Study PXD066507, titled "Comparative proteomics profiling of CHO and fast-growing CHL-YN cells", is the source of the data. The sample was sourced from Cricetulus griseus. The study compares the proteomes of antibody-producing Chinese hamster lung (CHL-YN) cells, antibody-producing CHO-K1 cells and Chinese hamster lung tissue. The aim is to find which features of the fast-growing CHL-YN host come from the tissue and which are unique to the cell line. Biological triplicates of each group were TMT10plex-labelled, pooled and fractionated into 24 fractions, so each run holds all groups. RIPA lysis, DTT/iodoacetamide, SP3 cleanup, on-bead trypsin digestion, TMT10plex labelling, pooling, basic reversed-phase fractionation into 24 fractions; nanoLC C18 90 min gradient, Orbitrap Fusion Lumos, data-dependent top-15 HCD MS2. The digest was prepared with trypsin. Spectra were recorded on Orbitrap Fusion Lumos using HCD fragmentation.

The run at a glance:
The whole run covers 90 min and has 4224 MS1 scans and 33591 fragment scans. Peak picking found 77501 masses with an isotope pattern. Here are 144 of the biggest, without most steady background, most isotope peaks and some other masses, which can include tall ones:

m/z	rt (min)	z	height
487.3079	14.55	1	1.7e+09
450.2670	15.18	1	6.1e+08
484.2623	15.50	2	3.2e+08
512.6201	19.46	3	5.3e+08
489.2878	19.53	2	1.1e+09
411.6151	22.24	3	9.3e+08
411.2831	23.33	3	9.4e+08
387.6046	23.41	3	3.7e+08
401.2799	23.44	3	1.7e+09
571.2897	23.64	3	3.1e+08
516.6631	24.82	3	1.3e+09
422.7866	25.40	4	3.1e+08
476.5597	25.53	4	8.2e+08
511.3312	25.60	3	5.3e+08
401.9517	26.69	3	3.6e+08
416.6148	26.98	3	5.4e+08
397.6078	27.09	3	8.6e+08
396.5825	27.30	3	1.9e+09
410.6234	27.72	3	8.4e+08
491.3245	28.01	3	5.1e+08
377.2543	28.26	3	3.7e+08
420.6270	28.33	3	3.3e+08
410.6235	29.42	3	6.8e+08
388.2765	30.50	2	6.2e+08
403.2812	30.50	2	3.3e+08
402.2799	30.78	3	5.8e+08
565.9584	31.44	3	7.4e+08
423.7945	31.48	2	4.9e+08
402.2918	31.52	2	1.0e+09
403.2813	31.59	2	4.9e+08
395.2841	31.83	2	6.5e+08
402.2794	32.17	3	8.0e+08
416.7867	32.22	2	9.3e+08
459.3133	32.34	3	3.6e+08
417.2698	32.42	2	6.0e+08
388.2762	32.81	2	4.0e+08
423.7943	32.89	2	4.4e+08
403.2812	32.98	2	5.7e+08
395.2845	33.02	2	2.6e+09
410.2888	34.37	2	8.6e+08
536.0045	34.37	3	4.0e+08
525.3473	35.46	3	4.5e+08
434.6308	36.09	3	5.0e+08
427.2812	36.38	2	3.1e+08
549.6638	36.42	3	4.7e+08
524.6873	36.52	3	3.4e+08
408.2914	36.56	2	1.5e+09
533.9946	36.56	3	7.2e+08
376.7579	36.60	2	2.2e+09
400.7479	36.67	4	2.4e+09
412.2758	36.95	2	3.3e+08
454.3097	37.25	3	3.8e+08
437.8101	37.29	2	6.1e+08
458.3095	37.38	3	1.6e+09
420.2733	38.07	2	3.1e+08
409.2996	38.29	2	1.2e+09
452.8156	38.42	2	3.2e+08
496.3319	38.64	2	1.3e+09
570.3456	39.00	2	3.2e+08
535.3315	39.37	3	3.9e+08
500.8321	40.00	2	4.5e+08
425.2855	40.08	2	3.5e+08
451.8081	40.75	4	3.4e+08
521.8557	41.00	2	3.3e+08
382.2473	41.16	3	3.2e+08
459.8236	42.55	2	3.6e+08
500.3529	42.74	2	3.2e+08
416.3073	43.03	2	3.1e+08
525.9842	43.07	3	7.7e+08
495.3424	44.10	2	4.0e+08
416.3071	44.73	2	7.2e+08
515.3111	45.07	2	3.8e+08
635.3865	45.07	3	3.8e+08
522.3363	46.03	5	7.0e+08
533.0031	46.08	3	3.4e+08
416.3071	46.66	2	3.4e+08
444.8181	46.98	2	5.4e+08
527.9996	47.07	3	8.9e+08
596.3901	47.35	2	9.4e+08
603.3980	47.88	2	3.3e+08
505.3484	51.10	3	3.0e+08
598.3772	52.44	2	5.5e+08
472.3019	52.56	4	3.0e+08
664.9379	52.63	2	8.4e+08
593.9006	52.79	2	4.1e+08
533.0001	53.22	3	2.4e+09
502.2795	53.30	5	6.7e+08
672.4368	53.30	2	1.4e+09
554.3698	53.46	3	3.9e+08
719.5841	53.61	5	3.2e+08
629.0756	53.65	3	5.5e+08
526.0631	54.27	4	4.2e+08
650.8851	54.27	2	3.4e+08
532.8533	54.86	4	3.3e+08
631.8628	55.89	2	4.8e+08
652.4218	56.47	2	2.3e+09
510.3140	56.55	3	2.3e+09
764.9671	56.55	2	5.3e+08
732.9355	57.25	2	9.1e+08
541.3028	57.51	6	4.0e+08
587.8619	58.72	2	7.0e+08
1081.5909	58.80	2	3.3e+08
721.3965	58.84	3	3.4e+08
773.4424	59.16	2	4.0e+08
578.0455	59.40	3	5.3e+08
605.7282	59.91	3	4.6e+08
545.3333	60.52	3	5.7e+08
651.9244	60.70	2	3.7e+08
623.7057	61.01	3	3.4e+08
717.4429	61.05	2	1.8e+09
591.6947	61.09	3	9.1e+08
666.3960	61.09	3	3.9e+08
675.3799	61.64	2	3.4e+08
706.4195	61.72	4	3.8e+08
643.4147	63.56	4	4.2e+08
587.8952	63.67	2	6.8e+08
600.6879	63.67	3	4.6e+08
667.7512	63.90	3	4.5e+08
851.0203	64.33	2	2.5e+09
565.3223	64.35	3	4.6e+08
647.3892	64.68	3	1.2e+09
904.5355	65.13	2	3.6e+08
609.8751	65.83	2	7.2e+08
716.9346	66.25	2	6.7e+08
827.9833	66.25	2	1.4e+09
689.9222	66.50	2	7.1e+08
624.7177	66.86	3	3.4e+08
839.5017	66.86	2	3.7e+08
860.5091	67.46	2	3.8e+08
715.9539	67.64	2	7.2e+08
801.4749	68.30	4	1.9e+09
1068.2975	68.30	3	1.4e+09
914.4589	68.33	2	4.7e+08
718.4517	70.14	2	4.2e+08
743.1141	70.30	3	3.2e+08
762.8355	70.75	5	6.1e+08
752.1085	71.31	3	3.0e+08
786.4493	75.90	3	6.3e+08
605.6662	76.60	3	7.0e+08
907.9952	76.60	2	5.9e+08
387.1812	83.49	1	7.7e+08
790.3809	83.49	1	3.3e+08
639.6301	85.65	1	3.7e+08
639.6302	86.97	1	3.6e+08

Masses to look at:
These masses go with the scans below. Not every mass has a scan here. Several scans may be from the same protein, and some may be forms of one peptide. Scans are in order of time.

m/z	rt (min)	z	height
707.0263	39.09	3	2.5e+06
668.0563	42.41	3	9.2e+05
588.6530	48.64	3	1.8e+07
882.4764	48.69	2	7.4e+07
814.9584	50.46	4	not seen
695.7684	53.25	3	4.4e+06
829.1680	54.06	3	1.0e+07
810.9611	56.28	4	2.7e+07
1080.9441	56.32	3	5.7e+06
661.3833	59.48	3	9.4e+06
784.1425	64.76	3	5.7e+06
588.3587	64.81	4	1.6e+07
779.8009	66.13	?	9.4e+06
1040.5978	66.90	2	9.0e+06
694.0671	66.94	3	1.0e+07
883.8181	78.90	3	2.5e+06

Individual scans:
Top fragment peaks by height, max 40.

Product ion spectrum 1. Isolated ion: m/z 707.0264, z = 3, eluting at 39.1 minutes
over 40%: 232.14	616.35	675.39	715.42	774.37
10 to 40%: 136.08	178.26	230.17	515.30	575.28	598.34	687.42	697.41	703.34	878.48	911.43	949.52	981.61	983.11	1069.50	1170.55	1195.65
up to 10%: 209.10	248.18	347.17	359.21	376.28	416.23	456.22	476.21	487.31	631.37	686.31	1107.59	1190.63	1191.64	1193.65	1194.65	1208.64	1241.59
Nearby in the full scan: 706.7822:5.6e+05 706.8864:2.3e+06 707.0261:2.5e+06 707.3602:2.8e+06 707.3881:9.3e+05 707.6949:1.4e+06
Rank 1: [TMT6plex]-EGVTVYATGTHAQVEDGR
Reliability: 99%
From: a variant or close relative of Pyrroline-5-carboxylate reductase (Pycr2, G3HV63)
Marked peaks: Y immonium 136.08; int HA 209.10; whole tag 230.17; y2 232.14; y3 347.17; b1 359.21; b2 416.23; y8(2+) 456.22; y4 476.21; a3 487.31; b3 515.30; y5 575.28; b4-H2O 598.34; b4 616.35; y6-NH3 686.31; a5 687.42; b5-H2O 697.41; y6 703.34; b5 715.42; y7 774.37; b6 878.48; y8 911.43; b7 949.52; y10 1069.50; b9 1107.59; y11 1170.55; b10-H2O 1190.63; b10-H2O+i 1191.64; b10 1208.64; y12 1241.59

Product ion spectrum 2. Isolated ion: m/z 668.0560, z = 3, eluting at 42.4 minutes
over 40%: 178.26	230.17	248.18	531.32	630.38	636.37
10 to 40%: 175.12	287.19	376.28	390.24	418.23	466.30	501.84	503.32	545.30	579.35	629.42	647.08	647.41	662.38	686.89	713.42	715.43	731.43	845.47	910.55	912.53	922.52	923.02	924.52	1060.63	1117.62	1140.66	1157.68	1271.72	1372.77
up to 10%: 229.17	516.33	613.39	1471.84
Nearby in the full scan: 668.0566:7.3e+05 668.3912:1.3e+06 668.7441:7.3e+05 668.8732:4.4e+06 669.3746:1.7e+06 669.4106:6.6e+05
Rank 1: [TMT6plex]-GMIVTNPGTK[TMT6plex]PSSVR
Reliability: 99%
From: Ribonuclease 3 (Drosha, A0A8C2LUA4)
Marked peaks: y1 175.12; whole tag 230.17; b1 287.19; a2 390.24; b2 418.23; a3 503.32; int GTK[TMT6plex] 516.33; b3 531.32; y5 545.30; y9(2+) 579.35; int PGTK[TMT6plex] 613.39; b4 630.38; y10(2+) 636.37; p-NH3(3+) 662.38; y11(2+) 686.89; b5-H2O 713.42; b5 731.43; b6 845.47; b7-H2O 924.52; y8 1060.63; y9-NH3 1140.66; y9 1157.68; y10 1271.72; y11 1372.77; y12 1471.84

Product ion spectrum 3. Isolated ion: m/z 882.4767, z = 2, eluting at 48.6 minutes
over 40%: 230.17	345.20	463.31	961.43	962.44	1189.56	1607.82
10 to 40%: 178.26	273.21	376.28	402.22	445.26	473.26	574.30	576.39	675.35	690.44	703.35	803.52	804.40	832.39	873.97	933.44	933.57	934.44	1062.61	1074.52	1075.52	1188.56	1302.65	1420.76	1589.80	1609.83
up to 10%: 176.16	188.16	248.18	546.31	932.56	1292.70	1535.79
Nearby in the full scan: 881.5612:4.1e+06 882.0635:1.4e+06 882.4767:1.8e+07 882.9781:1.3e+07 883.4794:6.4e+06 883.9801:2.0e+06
Rank 1: [TMT6plex]-DGATEEEINLSK[TMT6plex]
Reliability: 99%
From: Carboxylic ester hydrolase (LOC100765753, A0A8C2N894)
Marked peaks: whole tag 230.17; b1 345.20; y1 376.28; b2 402.22; a3 445.26; y2 463.31; b3 473.26; a4 546.31; b4 574.30; y3 576.39; a5 675.35; y4 690.44; b5 703.35; y5 803.52; a6 804.40; b6 832.39; y6 932.56; a7 933.44; a7+i 934.44; b7 961.43; b7+i 962.44; b8 1074.52; b9 1188.56

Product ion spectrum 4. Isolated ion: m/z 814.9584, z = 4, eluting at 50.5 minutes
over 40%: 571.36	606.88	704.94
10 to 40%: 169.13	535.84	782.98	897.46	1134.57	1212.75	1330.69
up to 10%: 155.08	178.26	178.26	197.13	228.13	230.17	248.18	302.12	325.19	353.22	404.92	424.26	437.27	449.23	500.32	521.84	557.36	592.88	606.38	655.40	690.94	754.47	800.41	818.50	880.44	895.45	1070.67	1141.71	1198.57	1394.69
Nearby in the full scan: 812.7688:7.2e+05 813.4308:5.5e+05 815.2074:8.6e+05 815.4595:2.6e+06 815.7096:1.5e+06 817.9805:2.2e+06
Rank 1: [TMT6plex]-K[TMT6plex]AVQGGAAAPVVGAVQPVPGM[Oxidation]PPMTQAPR
Reliability: 90%
From: U1 small nuclear ribonucleoprotein A (Snrpa, A0A3L7H6Q2)
Marked peaks: int PG 155.08; int PV-CO 169.13; int PV 197.13; int VQ 228.13; whole tag 230.17; int PGM[Oxidation] 302.12; int VQP 325.19; int PVVG 353.22; int VQPV 424.26; y8(2+) 449.23; b6(2+) 500.32; b7(2+) 535.84; b8(2+) 571.36; b9(2+) 606.88; b10(2+) 655.40; b11(2+) 704.94; b12(2+) 754.47; b13(2+) 782.98; y7 800.41; b14(2+) 818.50; y8-NH3 880.44; y8 897.46; b7 1070.67; y11-CH4SO 1134.57; b8 1141.71; y11 1198.57; b9 1212.75; y13-CH4SO 1330.69; y13 1394.69

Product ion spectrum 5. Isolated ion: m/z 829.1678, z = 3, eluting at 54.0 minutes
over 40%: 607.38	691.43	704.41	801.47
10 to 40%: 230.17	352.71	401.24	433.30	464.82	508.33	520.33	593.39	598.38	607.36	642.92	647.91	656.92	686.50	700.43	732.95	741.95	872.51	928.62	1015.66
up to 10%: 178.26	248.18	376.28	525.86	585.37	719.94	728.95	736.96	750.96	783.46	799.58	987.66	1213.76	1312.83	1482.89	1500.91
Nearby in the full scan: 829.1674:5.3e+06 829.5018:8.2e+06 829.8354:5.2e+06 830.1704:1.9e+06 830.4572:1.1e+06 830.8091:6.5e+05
Rank 1: [TMT6plex]-VK[TMT6plex]LESPTVSTLAPPSSGK[TMT6plex]
Reliability: 99%
From: Pyrroline-5-carboxylate reductase (Pycr2, G3HV63)
Marked peaks: whole tag 230.17; y5(2+) 352.71; y1 376.28; y6(2+) 401.24; y2 433.30; b4(2+) 464.82; b5(2+) 508.33; y3 520.33; b7-H2O(2+) 598.38; y4 607.36; b7(2+) 607.38; b8-H2O(2+) 647.91; b8(2+) 656.92; b2 686.50; b9-H2O(2+) 691.43; b9(2+) 700.43; y5 704.41; b10-H2O(2+) 741.95; b10(2+) 750.96; y6-H2O 783.46; b3 799.58; y6 801.47; y7 872.51; b4 928.62; a5 987.66; b5 1015.66; b7 1213.76; b8 1312.83; b10-H2O 1482.89; b10 1500.91

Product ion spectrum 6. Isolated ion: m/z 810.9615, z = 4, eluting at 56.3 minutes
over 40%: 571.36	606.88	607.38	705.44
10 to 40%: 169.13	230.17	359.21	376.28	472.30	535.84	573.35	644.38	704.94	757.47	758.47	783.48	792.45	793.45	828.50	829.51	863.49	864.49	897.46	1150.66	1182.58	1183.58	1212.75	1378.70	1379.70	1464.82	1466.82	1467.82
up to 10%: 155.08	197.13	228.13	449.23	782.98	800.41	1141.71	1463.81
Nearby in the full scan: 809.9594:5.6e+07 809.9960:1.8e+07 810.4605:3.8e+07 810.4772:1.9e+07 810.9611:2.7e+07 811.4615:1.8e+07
Compared with scan 4, the neutral mass is about 15.99 Da lighter. Recurring here: that scan's b8(2+), b9, b9(2+), b11(2+), b13(2+), y7, y8 and y8(2+). Moved by the same mass: scan 4's y11 to 1182.58, y13 to 1378.70.
Rank 1: [TMT6plex]-K[TMT6plex]AVQGGAAAPVVGAVQPVPGMPPMTQAPR
Reliability: 90%
From: U1 small nuclear ribonucleoprotein A (Snrpa, A0A3L7H6Q2)
Marked peaks: int VGA 228.13; whole tag 230.17; y8(2+) 449.23; b7(2+) 535.84; b8(2+) 571.36; b9(2+) 606.88; b9(2+)+i 607.38; b11(2+) 704.94; b11(2+)+i 705.44; b13(2+) 782.98; b13(2+)+i 783.48; y7 800.41; y8 897.46; b8 1141.71; y11 1182.58; y11+i 1183.58; b9 1212.75; y13 1378.70
Another precursor seems to contribute: [TMT6plex]-EITALAPSTMK[TMT6plex]/2 at m/z 810.48, with y1 376.28; b2 472.30; b3 573.35; b4 644.38; b5 757.47; y5 792.45; b6 828.50; y6 863.49

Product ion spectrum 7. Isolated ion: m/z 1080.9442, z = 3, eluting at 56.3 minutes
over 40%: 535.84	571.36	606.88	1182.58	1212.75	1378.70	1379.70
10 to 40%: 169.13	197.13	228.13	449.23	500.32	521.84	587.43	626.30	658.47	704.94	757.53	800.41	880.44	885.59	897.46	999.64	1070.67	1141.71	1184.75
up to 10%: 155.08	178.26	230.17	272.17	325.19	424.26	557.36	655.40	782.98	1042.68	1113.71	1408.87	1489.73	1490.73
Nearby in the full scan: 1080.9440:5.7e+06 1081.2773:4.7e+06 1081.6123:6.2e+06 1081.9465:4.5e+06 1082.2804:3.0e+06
Same neutral mass as scan 6, at another charge and at about the same time. Recurring here: scan 6's b9(2+), b11(2+), b13(2+), y7, y8, y8(2+), y11 and y13.
Rank 1: [TMT6plex]-K[TMT6plex]AVQGGAAAPVVGAVQPVPGMPPMTQAPR
Reliability: 99%
From: U1 small nuclear ribonucleoprotein A (Snrpa, A0A3L7H6Q2)
Marked peaks: int PG 155.08; int PV-CO 169.13; int PV 197.13; int VQ 228.13; whole tag 230.17; y2 272.17; int VQP 325.19; int VQPV 424.26; y8(2+) 449.23; b6(2+) 500.32; b7(2+) 535.84; b8(2+) 571.36; b1 587.43; b9(2+) 606.88; int PPMTQA 626.30; b10(2+) 655.40; b2 658.47; b11(2+) 704.94; b3 757.53; b13(2+) 782.98; y7 800.41; y8-NH3 880.44; b4 885.59; y8 897.46; b6 999.64; a7 1042.68; b7 1070.67; a8 1113.71; b8 1141.71; y11 1182.58; a9 1184.75; b9 1212.75; y13 1378.70; y13+i 1379.70; b11 1408.87; y14-NH3 1489.73; y14-NH3+i 1490.73

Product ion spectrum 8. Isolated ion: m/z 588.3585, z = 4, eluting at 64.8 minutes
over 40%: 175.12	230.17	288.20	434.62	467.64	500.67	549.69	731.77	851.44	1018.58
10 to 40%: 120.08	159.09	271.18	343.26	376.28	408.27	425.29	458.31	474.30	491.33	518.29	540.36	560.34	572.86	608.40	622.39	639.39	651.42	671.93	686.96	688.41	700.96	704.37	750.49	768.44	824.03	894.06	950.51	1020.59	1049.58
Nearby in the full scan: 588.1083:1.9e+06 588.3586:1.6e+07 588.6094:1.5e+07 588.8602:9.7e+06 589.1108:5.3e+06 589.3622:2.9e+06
Rank 1: [TMT6plex]-LK[TMT6plex]DK[TMT6plex]EVVFWTELR
Reliability: 99%
From: Carboxylic ester hydrolase (LOC100765753, A0A8C2N894)
Marked peaks: F immonium 120.08; W immonium 159.09; y1 175.12; whole tag 230.17; y2-NH3 271.18; y2 288.20; b1 343.26; b3(2+) 408.27; b5(3+) 434.62; b6(3+) 467.64; b7(3+) 500.67; y4 518.29; b8(3+) 549.69; b5(2+) 651.42; b11(3+) 688.41; b6(2+) 700.96; y5 704.37; b7(2+) 750.49; y10(2+) 768.44; b8(2+) 824.03; y6 851.44; y7 950.51; y8 1049.58

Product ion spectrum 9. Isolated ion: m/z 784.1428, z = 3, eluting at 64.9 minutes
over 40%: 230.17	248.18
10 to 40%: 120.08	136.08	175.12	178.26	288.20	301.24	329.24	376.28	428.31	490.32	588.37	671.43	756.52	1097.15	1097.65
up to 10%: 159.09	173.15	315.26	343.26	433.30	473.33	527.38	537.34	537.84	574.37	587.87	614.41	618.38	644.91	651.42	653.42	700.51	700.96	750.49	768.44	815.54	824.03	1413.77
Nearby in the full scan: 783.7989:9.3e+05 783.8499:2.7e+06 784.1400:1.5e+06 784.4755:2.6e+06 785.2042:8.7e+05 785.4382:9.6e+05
The same neutral mass as scan 8, in a different charge state and at about the same time. Shared peaks include scan 8's b1, b5(2+), b6(2+), b7(2+), b8(2+), y1, y2 and y10(2+).
Rank 1: [TMT6plex]-LK[TMT6plex]DK[TMT6plex]EVVFWTELR
Reliability: 99%
From: Carboxylic ester hydrolase (LOC100765753, A0A8C2N894)
Marked peaks: F immonium 120.08; W immonium 159.09; y1 175.12; whole tag 230.17; y2 288.20; a1 315.26; b1 343.26; b5(2+) 651.42; b2 700.51; b6(2+) 700.96; b7(2+) 750.49; y10(2+) 768.44; b3 815.54; b8(2+) 824.03

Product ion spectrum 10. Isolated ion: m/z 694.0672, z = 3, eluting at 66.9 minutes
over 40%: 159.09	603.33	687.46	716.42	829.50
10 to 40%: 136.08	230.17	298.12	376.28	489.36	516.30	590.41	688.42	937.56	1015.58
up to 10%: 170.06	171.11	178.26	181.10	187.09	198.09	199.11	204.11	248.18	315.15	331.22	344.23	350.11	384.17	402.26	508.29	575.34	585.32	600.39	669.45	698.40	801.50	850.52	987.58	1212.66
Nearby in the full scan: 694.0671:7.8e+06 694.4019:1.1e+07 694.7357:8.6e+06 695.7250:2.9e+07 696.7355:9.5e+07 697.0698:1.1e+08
Rank 1: [TMT6plex]-TANSLLWQSYPTLK[TMT6plex]
Reliability: 99%
From: Carboxylic ester hydrolase (LOC100765753, A0A8C2N894)
Marked peaks: Y immonium 136.08; W immonium 159.09; int PT-CO 171.11; int PT-H2O 181.10; int PT 199.11; whole tag 230.17; int WQ 315.15; b1 331.22; y4(2+) 344.23; y1 376.28; b2 402.26; y2 489.36; b3 516.30; a4 575.34; b4-H2O 585.32; y3 590.41; b4 603.33; y4-H2O 669.45; y4 687.46; a5 688.42; b5-H2O 698.40; b5 716.42; a6 801.50; b6 829.50; y5 850.52; y6 937.56; a7 987.58; b7 1015.58; b9-H2O 1212.66

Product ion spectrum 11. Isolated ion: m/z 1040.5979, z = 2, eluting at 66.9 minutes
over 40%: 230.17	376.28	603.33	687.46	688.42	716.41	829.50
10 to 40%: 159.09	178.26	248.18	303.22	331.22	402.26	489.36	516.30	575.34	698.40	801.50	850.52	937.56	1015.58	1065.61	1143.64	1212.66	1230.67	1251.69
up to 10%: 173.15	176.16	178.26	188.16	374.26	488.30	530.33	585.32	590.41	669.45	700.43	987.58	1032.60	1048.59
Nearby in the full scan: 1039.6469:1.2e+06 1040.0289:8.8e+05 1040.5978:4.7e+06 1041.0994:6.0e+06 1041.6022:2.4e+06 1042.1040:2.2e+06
Same neutral mass as scan 10, at another charge and at about the same time. The peaks in common include that scan's b6, b7, y1, y2, y3, y4, y5 and y6.
Rank 1: [TMT6plex]-TANSLLWQSYPTLK[TMT6plex]
Reliability: 99%
From: Carboxylic ester hydrolase (LOC100765753, A0A8C2N894)
Marked peaks: W immonium 159.09; whole tag 230.17; a1 303.22; b1 331.22; a2 374.26; y1 376.28; b2 402.26; a3 488.30; y2 489.36; b3 516.30; a4 575.34; b4-H2O 585.32; y3 590.41; b4 603.33; y4-H2O 669.45; y4 687.46; a5 688.42; b5-H2O 698.40; b5 716.41; a6 801.50; b6 829.50; y5 850.52; y6 937.56; a7 987.58; b7 1015.58; y7-NH3 1048.59; y7 1065.61; b8 1143.64; b9-H2O 1212.66; b9 1230.67; y8 1251.69

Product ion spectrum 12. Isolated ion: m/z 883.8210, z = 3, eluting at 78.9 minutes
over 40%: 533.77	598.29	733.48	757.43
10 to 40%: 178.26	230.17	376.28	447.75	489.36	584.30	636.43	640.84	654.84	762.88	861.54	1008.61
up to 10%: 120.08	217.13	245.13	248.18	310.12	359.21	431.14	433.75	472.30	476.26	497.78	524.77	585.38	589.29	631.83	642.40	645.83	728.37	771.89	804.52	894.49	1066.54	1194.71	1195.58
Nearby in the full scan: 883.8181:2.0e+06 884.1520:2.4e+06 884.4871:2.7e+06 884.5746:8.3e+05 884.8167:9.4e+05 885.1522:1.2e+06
Rank 1: [TMT6plex]-EIIGDHGDEIFSVFGAPFLK[TMT6plex]
Reliability: 99%
From: Carboxylic ester hydrolase (LOC100765753, A0A8C2N894)
Marked peaks: F immonium 120.08; int PF-CO 217.13; whole tag 230.17; int PF 245.13; int GDH 310.12; b1 359.21; y1 376.28; b6(2+) 447.75; b2 472.30; b7(2+) 476.26; y2 489.36; b8-H2O(2+) 524.77; b8(2+) 533.77; b3 585.38; b9-H2O(2+) 589.29; b9(2+) 598.29; y3 636.43; b4 642.40; b10-H2O(2+) 645.83; b10(2+) 654.84; b11(2+) 728.37; y4 733.48; b5 757.43; b12-H2O(2+) 762.88; b12(2+) 771.89; y5 804.52; y6 861.54; b6 894.49; y7 1008.61; b8 1066.54; y9 1194.71; b9 1195.58

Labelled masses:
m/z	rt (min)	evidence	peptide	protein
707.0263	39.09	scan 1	[TMT6plex]-EGVTVYATGTHAQVEDGR	a variant or close relative of Pycr2
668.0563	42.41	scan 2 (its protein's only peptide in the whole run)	[TMT6plex]-GMIVTNPGTK[TMT6plex]PSSVR	Drosha (rests on one peptide)
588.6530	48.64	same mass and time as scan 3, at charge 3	[TMT6plex]-DGATEEEINLSK[TMT6plex]	Carboxylic ester hydrolase (A0A8C2N894)
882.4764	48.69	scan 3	[TMT6plex]-DGATEEEINLSK[TMT6plex]	Carboxylic ester hydrolase (A0A8C2N894)
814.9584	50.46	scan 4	[TMT6plex]-K[TMT6plex]AVQGGAAAPVVGAVQPVPGM[Oxidation]PPMTQAPR	Snrpa
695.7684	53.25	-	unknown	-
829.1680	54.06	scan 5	[TMT6plex]-VK[TMT6plex]LESPTVSTLAPPSSGK[TMT6plex]	Pycr2
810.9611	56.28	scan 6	[TMT6plex]-K[TMT6plex]AVQGGAAAPVVGAVQPVPGMPPMTQAPR	Snrpa
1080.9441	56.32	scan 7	[TMT6plex]-K[TMT6plex]AVQGGAAAPVVGAVQPVPGMPPMTQAPR	Snrpa
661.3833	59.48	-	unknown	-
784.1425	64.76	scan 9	[TMT6plex]-LK[TMT6plex]DK[TMT6plex]EVVFWTELR	Carboxylic ester hydrolase (A0A8C2N894)
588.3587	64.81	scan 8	[TMT6plex]-LK[TMT6plex]DK[TMT6plex]EVVFWTELR	Carboxylic ester hydrolase (A0A8C2N894)
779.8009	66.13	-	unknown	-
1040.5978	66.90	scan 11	[TMT6plex]-TANSLLWQSYPTLK[TMT6plex]	Carboxylic ester hydrolase (A0A8C2N894)
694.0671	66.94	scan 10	[TMT6plex]-TANSLLWQSYPTLK[TMT6plex]	Carboxylic ester hydrolase (A0A8C2N894)
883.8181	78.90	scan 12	[TMT6plex]-EIIGDHGDEIFSVFGAPFLK[TMT6plex]	Carboxylic ester hydrolase (A0A8C2N894)

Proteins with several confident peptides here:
- Scans 1 and 5: 2 peptides of Pyrroline-5-carboxylate reductase (Pycr2, G3HV63) or of its close relatives.
- Scans 3, 8, 9, 10, 11 and 12: 4 peptides of Carboxylic ester hydrolase (LOC100765753, A0A8C2N894). These scans cover residues 375-388, 461-492 and 537-549 of its 565 residues.